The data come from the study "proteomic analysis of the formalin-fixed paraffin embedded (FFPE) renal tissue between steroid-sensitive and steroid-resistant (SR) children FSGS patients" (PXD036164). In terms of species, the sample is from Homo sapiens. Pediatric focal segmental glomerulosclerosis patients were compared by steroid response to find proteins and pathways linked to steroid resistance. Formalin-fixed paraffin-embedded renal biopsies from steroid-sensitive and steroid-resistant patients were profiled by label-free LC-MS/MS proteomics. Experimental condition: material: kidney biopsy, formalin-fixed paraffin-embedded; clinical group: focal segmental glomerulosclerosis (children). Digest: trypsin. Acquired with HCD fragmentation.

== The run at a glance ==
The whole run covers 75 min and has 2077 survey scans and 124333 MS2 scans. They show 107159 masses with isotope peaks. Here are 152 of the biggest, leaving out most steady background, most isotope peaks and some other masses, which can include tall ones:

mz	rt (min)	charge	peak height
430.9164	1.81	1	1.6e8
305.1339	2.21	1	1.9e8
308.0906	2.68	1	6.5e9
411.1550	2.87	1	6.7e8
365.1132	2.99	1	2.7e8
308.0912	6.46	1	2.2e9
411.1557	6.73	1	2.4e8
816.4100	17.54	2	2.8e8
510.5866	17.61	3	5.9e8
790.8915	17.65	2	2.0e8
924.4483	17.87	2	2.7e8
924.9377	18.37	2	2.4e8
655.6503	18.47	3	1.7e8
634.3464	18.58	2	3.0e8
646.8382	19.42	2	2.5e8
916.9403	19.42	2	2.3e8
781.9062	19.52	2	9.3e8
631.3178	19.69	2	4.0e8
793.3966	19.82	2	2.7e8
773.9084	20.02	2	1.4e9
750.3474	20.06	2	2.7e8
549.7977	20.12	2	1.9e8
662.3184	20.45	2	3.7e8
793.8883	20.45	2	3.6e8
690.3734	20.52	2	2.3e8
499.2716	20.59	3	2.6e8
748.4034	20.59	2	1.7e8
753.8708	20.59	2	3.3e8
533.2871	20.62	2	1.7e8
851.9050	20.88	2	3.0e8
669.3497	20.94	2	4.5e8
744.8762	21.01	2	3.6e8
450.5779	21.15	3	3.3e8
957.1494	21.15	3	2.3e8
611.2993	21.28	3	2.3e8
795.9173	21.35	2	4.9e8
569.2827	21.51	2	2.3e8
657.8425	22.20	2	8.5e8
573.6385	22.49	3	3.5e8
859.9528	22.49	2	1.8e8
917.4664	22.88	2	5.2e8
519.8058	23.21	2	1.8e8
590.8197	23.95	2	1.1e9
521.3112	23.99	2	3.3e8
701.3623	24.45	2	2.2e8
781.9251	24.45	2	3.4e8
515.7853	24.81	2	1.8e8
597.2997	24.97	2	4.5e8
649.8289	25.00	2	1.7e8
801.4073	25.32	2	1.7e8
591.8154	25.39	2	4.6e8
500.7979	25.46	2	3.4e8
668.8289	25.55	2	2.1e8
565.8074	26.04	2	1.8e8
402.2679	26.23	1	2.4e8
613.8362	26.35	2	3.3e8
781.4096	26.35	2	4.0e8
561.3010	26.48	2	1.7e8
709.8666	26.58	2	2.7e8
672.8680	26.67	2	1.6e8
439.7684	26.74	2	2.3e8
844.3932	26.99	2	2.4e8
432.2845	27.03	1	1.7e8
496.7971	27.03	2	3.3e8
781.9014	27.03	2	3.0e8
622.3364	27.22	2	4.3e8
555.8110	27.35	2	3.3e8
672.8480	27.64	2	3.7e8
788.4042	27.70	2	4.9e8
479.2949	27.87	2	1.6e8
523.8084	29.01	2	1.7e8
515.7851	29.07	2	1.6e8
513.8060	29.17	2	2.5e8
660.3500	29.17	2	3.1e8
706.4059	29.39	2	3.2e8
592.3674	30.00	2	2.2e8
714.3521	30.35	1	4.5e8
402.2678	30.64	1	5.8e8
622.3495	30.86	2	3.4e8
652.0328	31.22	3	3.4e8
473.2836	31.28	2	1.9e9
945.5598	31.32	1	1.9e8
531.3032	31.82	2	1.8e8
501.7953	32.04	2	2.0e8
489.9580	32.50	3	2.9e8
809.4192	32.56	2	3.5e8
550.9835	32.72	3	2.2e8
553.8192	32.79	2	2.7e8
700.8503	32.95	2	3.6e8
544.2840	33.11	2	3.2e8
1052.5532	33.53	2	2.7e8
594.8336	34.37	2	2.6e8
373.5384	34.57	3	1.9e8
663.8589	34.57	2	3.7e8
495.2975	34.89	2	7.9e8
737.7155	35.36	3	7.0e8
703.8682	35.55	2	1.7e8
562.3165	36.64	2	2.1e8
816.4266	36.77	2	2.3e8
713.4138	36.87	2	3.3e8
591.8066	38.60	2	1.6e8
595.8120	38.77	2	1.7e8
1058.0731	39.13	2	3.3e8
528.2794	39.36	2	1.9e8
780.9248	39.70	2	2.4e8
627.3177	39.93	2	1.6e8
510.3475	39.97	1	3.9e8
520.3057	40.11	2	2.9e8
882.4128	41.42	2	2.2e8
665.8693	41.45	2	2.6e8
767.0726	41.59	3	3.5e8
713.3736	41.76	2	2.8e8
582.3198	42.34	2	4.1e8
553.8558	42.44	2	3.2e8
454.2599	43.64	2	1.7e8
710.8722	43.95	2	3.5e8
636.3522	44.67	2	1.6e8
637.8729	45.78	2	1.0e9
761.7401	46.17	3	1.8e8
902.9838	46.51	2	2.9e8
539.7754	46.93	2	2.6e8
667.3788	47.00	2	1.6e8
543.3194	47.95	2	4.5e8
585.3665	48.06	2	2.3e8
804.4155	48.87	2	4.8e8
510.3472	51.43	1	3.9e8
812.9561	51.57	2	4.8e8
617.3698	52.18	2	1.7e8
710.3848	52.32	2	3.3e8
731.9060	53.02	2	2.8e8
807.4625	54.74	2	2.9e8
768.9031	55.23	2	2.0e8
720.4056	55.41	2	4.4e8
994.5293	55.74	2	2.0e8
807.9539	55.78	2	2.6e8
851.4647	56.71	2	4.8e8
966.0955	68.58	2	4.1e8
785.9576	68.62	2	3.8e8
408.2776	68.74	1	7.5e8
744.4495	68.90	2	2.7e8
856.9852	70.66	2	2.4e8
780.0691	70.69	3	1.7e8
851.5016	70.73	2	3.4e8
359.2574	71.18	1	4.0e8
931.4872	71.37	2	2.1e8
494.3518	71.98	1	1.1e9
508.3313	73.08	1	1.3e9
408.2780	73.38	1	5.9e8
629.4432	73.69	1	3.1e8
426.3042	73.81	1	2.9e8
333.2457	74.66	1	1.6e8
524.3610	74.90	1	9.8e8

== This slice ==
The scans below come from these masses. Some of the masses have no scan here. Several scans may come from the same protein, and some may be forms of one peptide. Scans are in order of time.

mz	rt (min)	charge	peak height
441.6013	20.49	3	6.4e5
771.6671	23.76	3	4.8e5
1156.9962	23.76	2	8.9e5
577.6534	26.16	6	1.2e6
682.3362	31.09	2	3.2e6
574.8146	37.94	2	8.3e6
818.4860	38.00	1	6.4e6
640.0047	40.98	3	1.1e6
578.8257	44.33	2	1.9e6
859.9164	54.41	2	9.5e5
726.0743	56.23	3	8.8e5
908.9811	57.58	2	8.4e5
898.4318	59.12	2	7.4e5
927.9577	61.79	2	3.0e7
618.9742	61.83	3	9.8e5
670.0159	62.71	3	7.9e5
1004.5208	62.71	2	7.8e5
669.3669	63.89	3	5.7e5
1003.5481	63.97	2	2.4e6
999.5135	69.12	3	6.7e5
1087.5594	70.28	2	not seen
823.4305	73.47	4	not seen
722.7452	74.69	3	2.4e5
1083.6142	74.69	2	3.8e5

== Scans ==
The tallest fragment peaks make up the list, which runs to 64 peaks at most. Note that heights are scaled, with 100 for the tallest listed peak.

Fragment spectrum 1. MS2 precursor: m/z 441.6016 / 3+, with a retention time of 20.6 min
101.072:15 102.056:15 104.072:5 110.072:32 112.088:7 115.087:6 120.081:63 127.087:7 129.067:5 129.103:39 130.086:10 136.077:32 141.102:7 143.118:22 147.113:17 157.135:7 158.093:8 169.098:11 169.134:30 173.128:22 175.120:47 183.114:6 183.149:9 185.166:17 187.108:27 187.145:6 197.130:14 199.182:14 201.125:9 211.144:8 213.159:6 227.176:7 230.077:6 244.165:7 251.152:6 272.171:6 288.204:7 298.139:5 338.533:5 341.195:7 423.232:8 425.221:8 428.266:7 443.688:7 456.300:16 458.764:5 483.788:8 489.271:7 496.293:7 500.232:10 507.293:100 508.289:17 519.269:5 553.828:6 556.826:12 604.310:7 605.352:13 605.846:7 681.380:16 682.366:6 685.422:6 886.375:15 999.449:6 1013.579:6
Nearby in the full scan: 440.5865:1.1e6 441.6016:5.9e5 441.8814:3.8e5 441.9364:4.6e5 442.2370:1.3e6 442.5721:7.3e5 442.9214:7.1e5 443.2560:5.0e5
Annotation: 112.088 immonium R-NH3 | 158.093 y1-NH3 | 175.120 y1 | 183.149 a2 | 211.144 b2 | 338.533 y9^3 | 458.764 y8^2 | 489.271 y4 | 507.293 y9^2 | 556.826 y10^2 | 604.310 y5 | 605.352 y11^2 | 1013.579 y9
Call: LPVPAVK[Methyl]DTVNR (confidence 0.85); something unlisted (confidence 0.15)
From: Carnitine O-palmitoyltransferase 1, liver isoform (CPT1A, P50416)

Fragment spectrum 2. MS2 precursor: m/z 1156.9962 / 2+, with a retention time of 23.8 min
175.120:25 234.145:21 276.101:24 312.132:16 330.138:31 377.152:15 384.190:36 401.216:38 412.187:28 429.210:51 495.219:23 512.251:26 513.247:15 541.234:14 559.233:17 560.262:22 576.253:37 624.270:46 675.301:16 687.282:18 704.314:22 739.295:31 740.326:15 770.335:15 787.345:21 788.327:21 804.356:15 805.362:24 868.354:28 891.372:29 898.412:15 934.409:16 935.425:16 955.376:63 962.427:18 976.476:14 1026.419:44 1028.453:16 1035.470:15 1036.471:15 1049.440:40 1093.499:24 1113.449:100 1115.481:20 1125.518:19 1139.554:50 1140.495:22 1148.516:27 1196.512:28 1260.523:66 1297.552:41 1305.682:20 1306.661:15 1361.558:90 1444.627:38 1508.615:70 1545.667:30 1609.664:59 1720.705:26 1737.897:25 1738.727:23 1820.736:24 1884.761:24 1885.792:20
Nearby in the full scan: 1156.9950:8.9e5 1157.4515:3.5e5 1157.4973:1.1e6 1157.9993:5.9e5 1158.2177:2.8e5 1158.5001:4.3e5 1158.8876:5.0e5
Annotation: 234.145 y2 | 276.101 int M[Oxidation]Q | 312.132 b4-H2O | 330.138 b4 | 377.152 int M[Oxidation]QT | 401.216 a5 | 412.187 b5-NH3 | 429.210 b5 | 512.251 b6-CH4SO | 576.253 b6 | 624.270 y5 | 675.301 y6-CH4SO | 687.282 b7-NH3 | 704.314 b7 | 739.295 y6 | 787.345 b8-H2O | 788.327 b8-NH3 | 805.362 b8 | 891.372 y8-CH4SO | 934.409 b9-H2O | 955.376 y8 | 1026.419 y9 | 1035.470 b10-H2O | 1036.471 b10-H2O iso1 | 1049.440 y18^2 | 1113.449 y10 | 1196.512 y11-CH4SO | 1260.523 y11 | 1297.552 y12-CH4SO | 1361.558 y12 | 1444.627 y13-CH4SO | 1508.615 y13 | 1545.667 y14-CH4SO | 1609.664 y14 | 1720.705 y15-NH3 | 1884.761 y16
Call: AGSNVM[Oxidation]QTFTFSASEDNM[Oxidation]ESK (confidence 0.99)
From: S-methylmethionine--homocysteine S-methyltransferase BHMT2 (BHMT2, Q9H2M3)

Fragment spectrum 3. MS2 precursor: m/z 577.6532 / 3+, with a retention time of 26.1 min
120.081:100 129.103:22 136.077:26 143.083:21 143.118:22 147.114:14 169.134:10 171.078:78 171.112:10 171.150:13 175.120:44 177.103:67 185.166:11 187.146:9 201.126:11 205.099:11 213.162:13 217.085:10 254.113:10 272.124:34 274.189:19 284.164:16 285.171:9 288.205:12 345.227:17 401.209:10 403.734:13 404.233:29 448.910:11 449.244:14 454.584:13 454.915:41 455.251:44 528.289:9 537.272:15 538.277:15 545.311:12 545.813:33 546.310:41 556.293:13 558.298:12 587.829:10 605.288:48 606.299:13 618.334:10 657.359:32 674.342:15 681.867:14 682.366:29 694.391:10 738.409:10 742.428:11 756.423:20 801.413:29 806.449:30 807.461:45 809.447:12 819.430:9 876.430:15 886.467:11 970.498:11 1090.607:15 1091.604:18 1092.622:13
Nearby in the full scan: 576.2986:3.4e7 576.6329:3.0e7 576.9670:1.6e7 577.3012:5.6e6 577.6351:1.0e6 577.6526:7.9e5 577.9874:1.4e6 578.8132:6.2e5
Annotation: 175.120 y1 | 274.189 y2 | 401.209 y7-H2O^2 | 558.298 b5 | 605.288 y5 | 657.359 b6 | 738.409 b7-H2O | 756.423 b7 | 801.413 y7-H2O | 819.430 y7 | 876.430 y8
Call: ENK[Methyl]TAVVVGTITDDVR (confidence 0.70); E[Methyl]NKTAVVVGTITDDVR (confidence 0.20)
The doubt is over which residue is modified.
From: Large ribosomal subunit protein eL18 (RPL18, Q07020)

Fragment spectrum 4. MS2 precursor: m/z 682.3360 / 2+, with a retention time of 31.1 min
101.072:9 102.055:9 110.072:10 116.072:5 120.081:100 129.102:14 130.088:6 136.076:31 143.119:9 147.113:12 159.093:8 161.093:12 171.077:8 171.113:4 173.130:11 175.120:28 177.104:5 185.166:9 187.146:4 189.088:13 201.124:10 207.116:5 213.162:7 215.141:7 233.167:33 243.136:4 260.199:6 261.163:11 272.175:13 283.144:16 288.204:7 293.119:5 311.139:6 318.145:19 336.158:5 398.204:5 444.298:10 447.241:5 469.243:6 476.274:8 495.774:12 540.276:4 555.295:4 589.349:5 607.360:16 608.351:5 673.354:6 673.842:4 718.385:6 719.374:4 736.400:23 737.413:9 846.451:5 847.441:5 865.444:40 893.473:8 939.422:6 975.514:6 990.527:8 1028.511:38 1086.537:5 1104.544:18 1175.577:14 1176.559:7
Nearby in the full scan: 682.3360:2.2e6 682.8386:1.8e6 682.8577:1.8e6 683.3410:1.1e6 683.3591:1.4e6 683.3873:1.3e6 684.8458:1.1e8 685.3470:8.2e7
Annotation: 102.055 immonium E | 120.081 immonium F | 136.076 immonium Y | 161.093 a2 | 171.077 b2-H2O | 175.120 y1 | 185.166 int VI-CO | 189.088 b2 | 213.162 int VI | 283.144 int FY-CO | 288.204 y2 | 311.139 int FY | 318.145 b3-H2O | 336.158 b3 | 444.298 y4 | 607.360 y5 | 718.385 y6-H2O | 719.374 y6-NH3 | 736.400 y6 | 847.441 y7-H2O | 865.444 y7 | 1028.511 y8 | 1175.577 y9
Call: TSFYEEYGVIR (confidence 0.99)
From: GDH/6PGL endoplasmic bifunctional protein (H6PD, O95479)

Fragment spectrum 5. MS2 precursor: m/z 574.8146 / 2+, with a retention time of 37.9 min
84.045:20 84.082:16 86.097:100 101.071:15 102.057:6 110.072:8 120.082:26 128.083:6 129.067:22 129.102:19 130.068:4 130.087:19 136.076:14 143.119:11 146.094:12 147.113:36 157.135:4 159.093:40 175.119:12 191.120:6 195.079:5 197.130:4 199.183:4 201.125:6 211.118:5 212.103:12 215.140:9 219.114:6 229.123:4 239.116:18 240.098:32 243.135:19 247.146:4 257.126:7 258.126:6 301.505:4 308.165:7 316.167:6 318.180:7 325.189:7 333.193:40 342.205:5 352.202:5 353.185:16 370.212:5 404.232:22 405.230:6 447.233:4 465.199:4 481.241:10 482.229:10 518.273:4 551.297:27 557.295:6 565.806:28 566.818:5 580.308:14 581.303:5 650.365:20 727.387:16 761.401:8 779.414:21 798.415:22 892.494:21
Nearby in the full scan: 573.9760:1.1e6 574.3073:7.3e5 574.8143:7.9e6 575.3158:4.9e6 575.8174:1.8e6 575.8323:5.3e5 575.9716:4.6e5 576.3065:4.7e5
Annotation: 84.045 immonium E-H2O | 84.082 immonium K-NH3 | 86.097 immonium L/I | 101.071 a1 | 102.057 immonium E | 120.082 immonium F | 129.102 y1-H2O | 130.087 y1-NH3 | 147.113 y1 | 159.093 immonium W | 191.120 int FA-CO | 215.140 int LE-CO | 219.114 int FA | 239.116 b2-H2O | 240.098 b2-NH3 | 243.135 int LE | 247.146 int VF | 257.126 b2 | 258.126 int AW | 316.167 y2-NH3 | 318.180 int VFA | 333.193 y2 | 342.205 int LEV | 352.202 b3-H2O | 353.185 b3-NH3 | 370.212 b3 | 404.232 y3 | 481.241 b4-H2O | 482.229 b4-NH3 | 551.297 y4 | 565.806 p-H2O^2 | 580.308 b5-H2O | 581.303 b5-NH3 | 650.365 y5 | 727.387 b6-H2O | 761.401 y6-H2O | 779.414 y6 | 798.415 b7-H2O | 892.494 y7
Call: QQLEVFAWK (confidence 0.99)
From: S-methylmethionine--homocysteine S-methyltransferase BHMT2 (BHMT2, Q9H2M3)

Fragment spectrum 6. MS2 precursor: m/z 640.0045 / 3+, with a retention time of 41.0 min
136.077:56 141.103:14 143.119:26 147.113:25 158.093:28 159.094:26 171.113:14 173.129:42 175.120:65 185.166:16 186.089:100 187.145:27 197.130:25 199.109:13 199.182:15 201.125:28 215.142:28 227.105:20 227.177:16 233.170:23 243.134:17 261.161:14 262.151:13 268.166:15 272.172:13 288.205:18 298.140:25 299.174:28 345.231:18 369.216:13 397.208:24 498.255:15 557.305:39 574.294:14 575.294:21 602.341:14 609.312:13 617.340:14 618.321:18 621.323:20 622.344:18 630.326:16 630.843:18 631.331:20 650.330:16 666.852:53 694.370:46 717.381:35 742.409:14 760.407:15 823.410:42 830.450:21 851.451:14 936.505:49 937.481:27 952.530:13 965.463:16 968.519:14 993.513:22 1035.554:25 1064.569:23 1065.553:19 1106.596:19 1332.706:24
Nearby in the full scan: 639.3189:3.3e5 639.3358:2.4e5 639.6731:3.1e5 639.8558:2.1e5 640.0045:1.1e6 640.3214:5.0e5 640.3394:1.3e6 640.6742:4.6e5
Annotation: 143.119 int GL-CO | 158.093 a2 | 159.094 immonium W | 171.113 int GL | 175.120 y1 | 186.089 b2 | 199.109 int TP | 215.142 int IE-CO | 227.105 int PE | 243.134 int IE | 298.140 int PEA | 299.174 b3 | 345.231 y3 | 397.208 int PEAV | 557.305 y5 | 609.312 y11-H2O^2 | 618.321 y11^2 | 666.852 y12^2 | 694.370 y6 | 717.381 y13^2 | 823.410 y7 | 936.505 y8 | 1035.554 y9 | 1106.596 y10 | 1332.706 y12
Call: [Carbamidomethyl]-AGLWTPEAVIEHPDAVR (confidence 0.70); something unlisted (confidence 0.30)
From: S-methylmethionine--homocysteine S-methyltransferase BHMT2 (BHMT2, Q9H2M3), if the peptide is right

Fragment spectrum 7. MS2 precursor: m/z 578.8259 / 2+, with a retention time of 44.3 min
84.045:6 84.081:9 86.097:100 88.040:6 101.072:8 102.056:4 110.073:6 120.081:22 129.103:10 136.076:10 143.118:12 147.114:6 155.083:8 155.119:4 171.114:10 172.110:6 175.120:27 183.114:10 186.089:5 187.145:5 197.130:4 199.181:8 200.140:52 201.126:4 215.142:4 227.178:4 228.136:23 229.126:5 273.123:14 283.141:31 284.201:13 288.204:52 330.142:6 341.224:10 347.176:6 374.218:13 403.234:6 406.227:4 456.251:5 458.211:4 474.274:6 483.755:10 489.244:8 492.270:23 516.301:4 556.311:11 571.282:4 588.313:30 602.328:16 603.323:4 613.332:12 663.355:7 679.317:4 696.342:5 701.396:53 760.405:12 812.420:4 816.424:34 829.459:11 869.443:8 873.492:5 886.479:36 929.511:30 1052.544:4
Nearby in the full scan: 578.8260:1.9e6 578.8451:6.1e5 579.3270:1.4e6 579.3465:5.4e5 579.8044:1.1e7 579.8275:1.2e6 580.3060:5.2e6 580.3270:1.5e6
Annotation: nothing assigned
Call: none found

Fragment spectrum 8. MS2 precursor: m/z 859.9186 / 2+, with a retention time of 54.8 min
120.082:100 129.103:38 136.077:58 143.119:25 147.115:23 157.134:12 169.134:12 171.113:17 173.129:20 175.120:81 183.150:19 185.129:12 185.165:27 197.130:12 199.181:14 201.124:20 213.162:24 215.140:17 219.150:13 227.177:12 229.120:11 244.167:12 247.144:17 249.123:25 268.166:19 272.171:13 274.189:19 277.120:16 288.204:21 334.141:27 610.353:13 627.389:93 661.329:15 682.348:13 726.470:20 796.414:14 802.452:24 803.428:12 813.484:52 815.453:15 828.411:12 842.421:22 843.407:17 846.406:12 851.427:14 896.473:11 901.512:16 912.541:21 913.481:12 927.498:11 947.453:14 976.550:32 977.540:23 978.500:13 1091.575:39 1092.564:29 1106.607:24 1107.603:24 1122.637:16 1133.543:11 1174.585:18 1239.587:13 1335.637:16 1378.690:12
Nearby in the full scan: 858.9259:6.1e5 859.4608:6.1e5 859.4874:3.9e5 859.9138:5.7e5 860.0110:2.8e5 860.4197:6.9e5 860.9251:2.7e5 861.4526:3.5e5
Annotation: 120.082 immonium F | 136.077 immonium Y | 175.120 y1 | 249.123 a2 | 277.120 b2 | 288.204 y2 | 334.141 b3 | 610.353 y5-NH3 | 627.389 y5 | 813.484 y7 | 976.550 y8 | 1091.575 y9
Call: FEGFM[Oxidation]DYSVPEILR (confidence 0.99)
From: ATP-dependent RNA helicase DHX29 (DHX29, Q7Z478)

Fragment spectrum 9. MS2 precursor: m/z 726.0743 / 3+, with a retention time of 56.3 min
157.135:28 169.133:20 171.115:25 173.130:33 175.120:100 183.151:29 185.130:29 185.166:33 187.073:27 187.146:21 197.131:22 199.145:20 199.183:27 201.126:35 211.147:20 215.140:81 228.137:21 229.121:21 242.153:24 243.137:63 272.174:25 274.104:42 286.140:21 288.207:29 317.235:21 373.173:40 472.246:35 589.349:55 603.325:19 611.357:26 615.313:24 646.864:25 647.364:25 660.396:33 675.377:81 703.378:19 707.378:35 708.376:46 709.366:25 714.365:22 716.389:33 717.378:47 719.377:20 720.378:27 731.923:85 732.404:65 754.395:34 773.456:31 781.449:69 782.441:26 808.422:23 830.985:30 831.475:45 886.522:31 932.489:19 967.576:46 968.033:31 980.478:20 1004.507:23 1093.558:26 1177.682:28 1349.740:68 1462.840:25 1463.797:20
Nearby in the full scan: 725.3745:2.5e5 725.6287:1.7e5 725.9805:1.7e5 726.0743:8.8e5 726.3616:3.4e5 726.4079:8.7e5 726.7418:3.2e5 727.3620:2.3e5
Annotation: 175.120 y1 | 215.140 a2 | 243.137 b2 | 274.104 int ESG | 286.140 int GEV | 317.235 y2 | 373.173 int SGEV | 589.349 y10^2 | 646.864 y11^2 | 647.364 y11^2 iso1 | 660.396 y5 | 675.377 y12^2 | 714.365 b7 | 720.378 p-NH3^3 | 731.923 y13^2 | 781.449 y14^2 | 830.985 y15^2 | 1177.682 y10 | 1349.740 y12 | 1462.840 y13
Call: LESGEVVIGDGSFLITLEK[Methyl]R (confidence 0.85); something unlisted (confidence 0.15)
From: S-methylmethionine--homocysteine S-methyltransferase BHMT2 (BHMT2, Q9H2M3)

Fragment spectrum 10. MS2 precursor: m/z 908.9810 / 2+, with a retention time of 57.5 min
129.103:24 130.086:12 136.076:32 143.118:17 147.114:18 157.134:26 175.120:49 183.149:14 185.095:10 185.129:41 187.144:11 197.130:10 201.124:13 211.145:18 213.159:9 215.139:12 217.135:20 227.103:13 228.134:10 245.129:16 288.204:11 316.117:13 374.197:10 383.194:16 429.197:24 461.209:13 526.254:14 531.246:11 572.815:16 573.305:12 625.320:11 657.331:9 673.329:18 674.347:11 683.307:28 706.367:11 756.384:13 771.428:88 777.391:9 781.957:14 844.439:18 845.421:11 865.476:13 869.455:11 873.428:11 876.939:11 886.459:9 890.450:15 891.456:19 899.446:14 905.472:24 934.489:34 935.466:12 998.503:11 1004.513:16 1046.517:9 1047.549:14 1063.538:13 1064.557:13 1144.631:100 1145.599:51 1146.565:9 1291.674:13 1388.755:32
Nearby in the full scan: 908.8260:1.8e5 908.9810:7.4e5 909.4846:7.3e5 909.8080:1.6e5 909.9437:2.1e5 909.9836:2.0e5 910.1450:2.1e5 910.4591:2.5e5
Annotation: 129.103 y1-H2O | 130.086 y1-NH3 | 136.076 immonium Y | 147.114 y1 | 157.134 a2 | 185.129 b2 | 316.117 int AQ[Deamidated]D | 383.194 int PGEV | 429.197 b4 | 526.254 b5 | 572.815 y10^2 | 625.320 int PGEVLE | 657.331 int PLYPGE | 673.329 b6 | 771.428 y7 | 934.489 y8 | 1046.517 b9 | 1144.631 y10 | 1291.674 y11 | 1388.755 y12
Call: LAQ[Deamidated]DPFPLYPGEVLEK (confidence 0.90)
From: Major vault protein (MVP, Q14764)

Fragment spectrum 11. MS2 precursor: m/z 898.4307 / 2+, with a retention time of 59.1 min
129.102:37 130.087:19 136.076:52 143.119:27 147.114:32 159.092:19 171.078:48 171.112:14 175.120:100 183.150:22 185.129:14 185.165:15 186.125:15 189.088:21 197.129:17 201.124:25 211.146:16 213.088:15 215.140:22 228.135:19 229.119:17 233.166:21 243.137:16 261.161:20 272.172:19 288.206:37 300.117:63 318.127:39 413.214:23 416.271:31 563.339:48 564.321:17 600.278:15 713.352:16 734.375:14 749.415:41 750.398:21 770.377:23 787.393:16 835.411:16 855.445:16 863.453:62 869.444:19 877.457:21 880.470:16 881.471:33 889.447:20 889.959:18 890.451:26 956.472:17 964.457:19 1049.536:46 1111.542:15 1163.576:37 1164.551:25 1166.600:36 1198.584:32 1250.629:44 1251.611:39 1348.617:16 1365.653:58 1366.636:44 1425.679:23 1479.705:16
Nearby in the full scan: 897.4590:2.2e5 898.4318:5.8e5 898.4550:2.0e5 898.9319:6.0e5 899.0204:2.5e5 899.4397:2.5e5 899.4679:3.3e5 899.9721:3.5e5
Annotation: 159.092 immonium W | 171.078 b2-H2O | 175.120 y1 | 189.088 b2 | 288.206 y2 | 300.117 b3-H2O | 318.127 b3 | 413.214 b4-H2O | 416.271 y3 | 563.339 y4 | 749.415 y5 | 863.453 y6 | 1049.536 y7 | 1163.576 y8 | 1250.629 y9 | 1348.617 y10-NH3 | 1365.653 y10
Call: STELDSNWNWFQLR (confidence 0.99)
From: ADP-ribosylation factor GTPase-activating protein 2 (ARFGAP2, Q8N6H7)

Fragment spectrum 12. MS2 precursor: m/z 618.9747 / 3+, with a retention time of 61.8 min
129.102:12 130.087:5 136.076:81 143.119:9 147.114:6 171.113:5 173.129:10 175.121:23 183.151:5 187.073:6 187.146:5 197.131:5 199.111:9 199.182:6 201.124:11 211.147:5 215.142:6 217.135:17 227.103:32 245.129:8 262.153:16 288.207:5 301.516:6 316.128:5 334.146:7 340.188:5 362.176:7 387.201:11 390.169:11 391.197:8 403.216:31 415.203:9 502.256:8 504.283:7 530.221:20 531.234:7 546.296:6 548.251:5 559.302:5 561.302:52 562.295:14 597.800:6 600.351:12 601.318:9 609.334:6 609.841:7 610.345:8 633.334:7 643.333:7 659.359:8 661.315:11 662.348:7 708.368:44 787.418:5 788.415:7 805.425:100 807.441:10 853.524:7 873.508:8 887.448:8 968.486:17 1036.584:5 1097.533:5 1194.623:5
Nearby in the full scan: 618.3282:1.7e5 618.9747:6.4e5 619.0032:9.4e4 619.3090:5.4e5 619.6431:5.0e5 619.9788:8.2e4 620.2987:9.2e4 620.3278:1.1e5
Annotation: 136.076 immonium Y | 143.119 int GL-CO | 171.113 int GL | 175.121 y1 | 183.151 int LP-CO | 187.073 b2 | 199.111 int PE-CO | 211.147 int LP | 227.103 int PE | 245.129 y2-NH3 | 262.153 y2 | 316.128 b3-H2O | 334.146 b3 | 340.188 int LPE | 362.176 int FVD | 390.169 int PEY | 391.197 y3 | 403.216 y7^2 | 415.203 b4-H2O | 504.283 y4 | 530.221 b5-H2O | 561.302 y5 | 597.800 y10^2 | 661.315 b6 | 708.368 y6 | 787.418 y7-H2O | 805.425 y7 | 968.486 y8 | 1097.533 y9
Call: EGFVDLPEYPFGLESR (confidence 0.99)
From: S-methylmethionine--homocysteine S-methyltransferase BHMT2 (BHMT2, Q9H2M3)

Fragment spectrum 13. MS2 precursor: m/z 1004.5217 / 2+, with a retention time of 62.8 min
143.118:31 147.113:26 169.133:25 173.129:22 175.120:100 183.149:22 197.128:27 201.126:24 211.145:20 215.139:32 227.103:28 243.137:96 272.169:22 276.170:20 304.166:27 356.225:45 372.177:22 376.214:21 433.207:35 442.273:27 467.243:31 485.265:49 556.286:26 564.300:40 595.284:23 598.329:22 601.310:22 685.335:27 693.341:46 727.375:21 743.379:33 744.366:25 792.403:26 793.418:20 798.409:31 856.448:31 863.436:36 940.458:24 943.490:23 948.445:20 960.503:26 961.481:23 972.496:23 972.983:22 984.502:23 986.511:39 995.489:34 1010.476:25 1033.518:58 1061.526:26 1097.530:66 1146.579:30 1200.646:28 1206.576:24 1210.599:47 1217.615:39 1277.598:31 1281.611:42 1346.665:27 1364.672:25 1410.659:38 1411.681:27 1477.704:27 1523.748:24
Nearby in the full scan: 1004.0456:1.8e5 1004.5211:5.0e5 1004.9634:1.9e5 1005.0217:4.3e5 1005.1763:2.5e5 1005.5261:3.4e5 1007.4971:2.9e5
Annotation: 147.113 y1 | 201.126 y2-NH3 | 215.139 a2 | 243.137 b2 | 356.225 b3 | 372.177 int ELE | 376.214 y4 | 467.243 b4-H2O | 485.265 b4 | 564.300 y6 | 598.329 b5 | 693.341 y7 | 727.375 b6 | 792.403 y8 | 798.409 b7 | 863.436 y9 | 995.489 p-H2O^2 | 1010.476 y10 | 1097.530 y11 | 1210.599 y12 | 1281.611 y13 | 1346.665 y14-CH4SO | 1410.659 y14 | 1523.748 y15
Call: ELLELEALSM[Oxidation]AVESTGTAK (confidence 0.99)
From: Major vault protein (MVP, Q14764)

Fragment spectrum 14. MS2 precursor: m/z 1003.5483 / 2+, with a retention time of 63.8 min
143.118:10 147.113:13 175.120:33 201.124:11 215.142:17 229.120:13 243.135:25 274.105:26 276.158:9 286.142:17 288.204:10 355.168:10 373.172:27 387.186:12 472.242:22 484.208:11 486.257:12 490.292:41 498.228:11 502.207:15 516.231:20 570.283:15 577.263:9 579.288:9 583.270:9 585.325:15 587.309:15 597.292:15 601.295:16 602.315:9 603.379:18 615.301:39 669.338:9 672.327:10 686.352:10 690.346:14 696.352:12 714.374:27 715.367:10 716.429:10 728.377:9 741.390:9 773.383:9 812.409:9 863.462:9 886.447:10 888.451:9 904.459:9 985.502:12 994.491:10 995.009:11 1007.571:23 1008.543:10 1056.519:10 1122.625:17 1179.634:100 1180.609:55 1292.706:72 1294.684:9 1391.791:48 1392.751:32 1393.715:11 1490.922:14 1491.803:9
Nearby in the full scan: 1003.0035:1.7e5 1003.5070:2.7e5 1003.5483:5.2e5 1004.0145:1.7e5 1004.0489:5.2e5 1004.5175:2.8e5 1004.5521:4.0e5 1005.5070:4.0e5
Compared with scan 9, the neutral mass is about 170.12 Da lighter. The peaks in common include that scan's b2 and b7. Moved by the same mass: scan 9's y2 to 147.113 (y1 here), y10 to 1007.571 (y9 here), y12 to 1179.634 (y11 here), y13 to 1292.706 (y12 here).
Annotation: 147.113 y1 | 201.124 int EV-CO | 215.142 a2 | 229.120 int EV | 243.135 b2 | 274.105 int ESG | 276.158 y2 | 286.142 int GEV | 373.172 int SGEV | 387.186 b4 | 490.292 y4 | 498.228 b5-H2O | 516.231 b5 | 587.309 a6 | 597.292 b6-H2O | 603.379 y5 | 615.301 b6 | 696.352 b7-H2O | 714.374 b7 | 995.009 p-NH3^2 | 1007.571 y9 | 1056.519 b11 | 1122.625 y10 | 1179.634 y11 | 1292.706 y12 | 1391.791 y13
Call: LESGEVVIGDGSFLITLEK (confidence 0.99)
From: S-methylmethionine--homocysteine S-methyltransferase BHMT2 (BHMT2, Q9H2M3)

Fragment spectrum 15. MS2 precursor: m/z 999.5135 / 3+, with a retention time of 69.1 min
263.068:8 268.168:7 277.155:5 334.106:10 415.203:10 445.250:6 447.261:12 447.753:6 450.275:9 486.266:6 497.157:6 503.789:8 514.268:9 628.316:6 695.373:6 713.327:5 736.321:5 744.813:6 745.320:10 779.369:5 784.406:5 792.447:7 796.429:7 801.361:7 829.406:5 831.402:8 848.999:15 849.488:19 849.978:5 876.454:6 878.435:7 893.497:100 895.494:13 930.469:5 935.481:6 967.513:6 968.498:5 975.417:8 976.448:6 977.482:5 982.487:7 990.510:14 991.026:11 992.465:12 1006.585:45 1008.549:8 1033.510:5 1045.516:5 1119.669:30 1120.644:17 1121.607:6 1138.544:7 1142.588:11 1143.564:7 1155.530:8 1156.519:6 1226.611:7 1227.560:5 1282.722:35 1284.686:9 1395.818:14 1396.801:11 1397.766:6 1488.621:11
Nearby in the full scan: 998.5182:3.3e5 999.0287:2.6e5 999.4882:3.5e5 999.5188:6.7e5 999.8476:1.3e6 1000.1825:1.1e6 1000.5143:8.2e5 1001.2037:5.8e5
Annotation: 268.168 b3 | 277.155 int LY | 334.106 int AM[Oxidation]D | 415.203 b4 | 445.250 y4 | 447.261 y8^2 | 450.275 b5-CH4SO | 503.789 y9^2 | 514.268 b5 | 628.316 b6 | 796.429 y7 | 829.406 b8 | 876.454 y8-NH3 | 893.497 y8 | 975.417 b9-NH3 | 992.465 b9 | 1006.585 y9 | 1119.669 y10 | 1155.530 b10 | 1282.722 y11 | 1395.818 y12 | 1488.621 b13
Call: GPLM[Oxidation]VNSNYYAM[Oxidation]DLLYILPTHIQAAR (confidence 0.98)
From: Carnitine O-palmitoyltransferase 1, liver isoform (CPT1A, P50416)

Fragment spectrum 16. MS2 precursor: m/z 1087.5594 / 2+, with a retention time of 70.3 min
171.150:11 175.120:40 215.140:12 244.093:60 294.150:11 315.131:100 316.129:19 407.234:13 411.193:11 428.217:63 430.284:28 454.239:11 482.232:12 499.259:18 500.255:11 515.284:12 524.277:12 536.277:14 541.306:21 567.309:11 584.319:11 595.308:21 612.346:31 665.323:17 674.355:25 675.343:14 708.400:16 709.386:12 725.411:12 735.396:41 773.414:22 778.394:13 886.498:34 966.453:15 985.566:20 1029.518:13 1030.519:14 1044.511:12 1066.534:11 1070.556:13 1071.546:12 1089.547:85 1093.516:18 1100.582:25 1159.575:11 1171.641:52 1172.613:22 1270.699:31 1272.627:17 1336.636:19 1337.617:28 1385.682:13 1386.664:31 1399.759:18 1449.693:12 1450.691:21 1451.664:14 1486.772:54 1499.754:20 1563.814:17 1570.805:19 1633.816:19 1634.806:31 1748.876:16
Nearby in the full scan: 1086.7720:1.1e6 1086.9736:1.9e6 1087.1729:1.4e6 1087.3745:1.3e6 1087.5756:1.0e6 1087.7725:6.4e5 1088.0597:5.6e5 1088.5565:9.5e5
Annotation: 244.093 b2 | 294.150 y2 | 315.131 b3 | 407.234 y3 | 411.193 b4-NH3 | 428.217 b4 | 524.277 b5-NH3 | 536.277 y4 | 541.306 b5 | 595.308 b6-NH3 | 612.346 b6 | 665.323 y5 | 708.400 b7-NH3 | 725.411 b7 | 778.394 y6 | 1029.518 y9-CH4SO | 1030.519 y18^2 | 1093.516 y9 | 1385.682 y12-CH4SO | 1449.693 y12 | 1450.691 y12 iso1 | 1633.816 y14 | 1634.806 y14 iso1
Call: NEALIALLNEGEELEELM[Oxidation]K (confidence 0.99)
From: Plastin-1 (PLS1, Q14651)

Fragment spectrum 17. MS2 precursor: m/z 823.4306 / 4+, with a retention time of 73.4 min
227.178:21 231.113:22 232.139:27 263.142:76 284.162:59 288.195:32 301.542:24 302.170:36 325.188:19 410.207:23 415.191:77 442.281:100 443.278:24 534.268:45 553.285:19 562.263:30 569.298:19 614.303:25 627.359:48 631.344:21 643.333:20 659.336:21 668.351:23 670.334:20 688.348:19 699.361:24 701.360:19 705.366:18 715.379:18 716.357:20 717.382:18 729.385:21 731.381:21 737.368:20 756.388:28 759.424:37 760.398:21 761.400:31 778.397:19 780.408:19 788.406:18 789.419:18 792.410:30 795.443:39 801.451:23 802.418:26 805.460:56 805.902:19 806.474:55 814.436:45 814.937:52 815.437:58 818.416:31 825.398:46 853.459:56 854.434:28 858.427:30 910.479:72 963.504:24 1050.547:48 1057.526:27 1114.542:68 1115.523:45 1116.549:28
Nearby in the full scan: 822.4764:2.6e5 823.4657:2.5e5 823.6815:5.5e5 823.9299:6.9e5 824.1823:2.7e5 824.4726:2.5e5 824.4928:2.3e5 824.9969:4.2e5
Annotation: 232.139 y2 | 284.162 b3-H2O | 302.170 b3 | 325.188 int PIN | 442.281 y4 | 614.303 y12^2 | 627.359 y6 | 670.334 b7-H2O | 688.348 b7 | 699.361 y14^2 | 756.388 y7 | 853.459 y8 | 858.427 b9-H2O | 910.479 y9 | 1057.526 y10 | 1114.542 y11
Call: STLITDGSTPINLFNTAFGLLGM[Oxidation]GPEGQPLGR (confidence 0.90)
From: Major vault protein (MVP, Q14764)

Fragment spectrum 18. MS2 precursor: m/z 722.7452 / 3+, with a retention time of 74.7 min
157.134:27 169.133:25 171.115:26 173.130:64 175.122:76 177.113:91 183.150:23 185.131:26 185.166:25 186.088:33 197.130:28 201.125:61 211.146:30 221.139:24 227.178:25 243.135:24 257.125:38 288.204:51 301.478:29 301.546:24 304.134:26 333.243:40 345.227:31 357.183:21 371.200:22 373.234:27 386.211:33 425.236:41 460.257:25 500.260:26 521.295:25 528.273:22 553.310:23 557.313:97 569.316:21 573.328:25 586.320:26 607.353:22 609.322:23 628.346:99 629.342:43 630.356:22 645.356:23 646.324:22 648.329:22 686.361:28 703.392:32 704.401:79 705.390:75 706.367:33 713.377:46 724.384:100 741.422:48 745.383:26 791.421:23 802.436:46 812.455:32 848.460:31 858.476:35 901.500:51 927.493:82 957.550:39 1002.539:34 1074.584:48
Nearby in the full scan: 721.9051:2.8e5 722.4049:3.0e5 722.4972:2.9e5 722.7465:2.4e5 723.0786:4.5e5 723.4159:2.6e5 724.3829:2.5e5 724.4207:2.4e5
Annotation: 173.130 a2 | 175.122 y1 | 201.125 b2 | 345.227 y3 | 371.200 b4-H2O | 460.257 y4 | 557.313 y5 | 628.346 y6 | 686.361 b7 | 741.422 y7 | 812.455 y8 | 927.493 y9
Call: SISTSLPVLDLIDAIAPN[Deamidated]AVR (confidence 0.98)
From: Plastin-1 (PLS1, Q14651)

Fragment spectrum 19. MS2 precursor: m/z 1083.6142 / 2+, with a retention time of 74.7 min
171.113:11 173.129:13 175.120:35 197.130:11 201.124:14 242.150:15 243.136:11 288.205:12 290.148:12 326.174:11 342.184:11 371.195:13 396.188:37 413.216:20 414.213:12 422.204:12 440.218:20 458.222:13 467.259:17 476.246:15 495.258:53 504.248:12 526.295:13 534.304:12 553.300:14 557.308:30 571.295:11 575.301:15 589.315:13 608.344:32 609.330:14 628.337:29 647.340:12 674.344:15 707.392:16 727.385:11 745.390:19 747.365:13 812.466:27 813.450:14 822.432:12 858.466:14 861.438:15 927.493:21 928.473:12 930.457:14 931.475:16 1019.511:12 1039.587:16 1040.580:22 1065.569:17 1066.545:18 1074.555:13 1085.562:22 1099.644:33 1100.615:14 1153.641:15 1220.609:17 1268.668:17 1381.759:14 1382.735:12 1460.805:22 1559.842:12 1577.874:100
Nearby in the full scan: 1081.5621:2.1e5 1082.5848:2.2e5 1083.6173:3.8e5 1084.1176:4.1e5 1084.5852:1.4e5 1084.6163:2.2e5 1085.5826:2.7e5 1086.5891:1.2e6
The same neutral mass as scan 18, in a different charge state and at about the same time. The peaks in common include scan 18's b2, y1, y5, y6, y8 and y9.
Annotation: 173.129 a2 | 175.120 y1 | 201.124 b2 | 371.195 b4-H2O | 458.222 b5-H2O | 557.308 y5 | 589.315 b6 | 628.337 y6 | 812.466 y8 | 927.493 y9 | 1040.580 y10 | 1153.641 y11 | 1268.668 y12 | 1381.759 y13 | 1577.874 y15
Call: SISTSLPVLDLIDAIAPN[Deamidated]AVR (confidence 0.90)
From: Plastin-1 (PLS1, Q14651)

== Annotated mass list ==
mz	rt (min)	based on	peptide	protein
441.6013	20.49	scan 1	LPVPAVK[Methyl]DTVNR	CPT1A
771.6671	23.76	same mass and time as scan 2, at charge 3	AGSNVM[Oxidation]QTFTFSASEDNM[Oxidation]ESK	BHMT2
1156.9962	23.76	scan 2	AGSNVM[Oxidation]QTFTFSASEDNM[Oxidation]ESK	BHMT2
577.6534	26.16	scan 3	ENK[Methyl]TAVVVGTITDDVR (site uncertain)	RPL18
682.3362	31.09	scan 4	TSFYEEYGVIR	H6PD
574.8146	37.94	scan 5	QQLEVFAWK	BHMT2
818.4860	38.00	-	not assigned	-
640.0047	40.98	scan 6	[Carbamidomethyl]-AGLWTPEAVIEHPDAVR (uncertain)	BHMT2, if the peptide is right
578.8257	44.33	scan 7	not assigned	-
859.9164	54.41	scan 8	FEGFM[Oxidation]DYSVPEILR	DHX29
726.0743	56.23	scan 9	LESGEVVIGDGSFLITLEK[Methyl]R	BHMT2
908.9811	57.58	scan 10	LAQ[Deamidated]DPFPLYPGEVLEK	MVP
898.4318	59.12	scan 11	STELDSNWNWFQLR	ARFGAP2
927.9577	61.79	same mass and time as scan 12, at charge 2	EGFVDLPEYPFGLESR	BHMT2
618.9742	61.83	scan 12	EGFVDLPEYPFGLESR	BHMT2
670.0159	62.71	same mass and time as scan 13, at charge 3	ELLELEALSM[Oxidation]AVESTGTAK	MVP
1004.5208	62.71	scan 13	ELLELEALSM[Oxidation]AVESTGTAK	MVP
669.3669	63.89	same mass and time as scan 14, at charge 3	LESGEVVIGDGSFLITLEK	BHMT2
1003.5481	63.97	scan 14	LESGEVVIGDGSFLITLEK	BHMT2
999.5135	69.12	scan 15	GPLM[Oxidation]VNSNYYAM[Oxidation]DLLYILPTHIQAAR	CPT1A
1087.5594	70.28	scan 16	NEALIALLNEGEELEELM[Oxidation]K	PLS1
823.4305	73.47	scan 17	STLITDGSTPINLFNTAFGLLGM[Oxidation]GPEGQPLGR	MVP
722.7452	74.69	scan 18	SISTSLPVLDLIDAIAPN[Deamidated]AVR	PLS1
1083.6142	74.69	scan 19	SISTSLPVLDLIDAIAPN[Deamidated]AVR	PLS1

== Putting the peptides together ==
- Scans 1 and 15: 2 peptides of Carnitine O-palmitoyltransferase 1, liver isoform (CPT1A, P50416). These scans cover residues 174-185 and 246-271 of its 773 residues.
- Scans 2, 5, 9, 12 and 14: 5 peptides of S-methylmethionine--homocysteine S-methyltransferase BHMT2 (BHMT2, Q9H2M3). These scans cover residues 17-36, 66-86, 134-142 and 250-265 of its 363 residues. Scan 6 may belong here too.
- Scans 10, 13 and 17: 3 peptides of Major vault protein (MVP, Q14764). These scans cover residues 92-107, 705-723 and 829-860 of its 893 residues.
- Scans 16, 18 and 19: 2 peptides of Plastin-1 (PLS1, Q14651). These scans cover residues 247-265 and 546-566 of its 629 residues.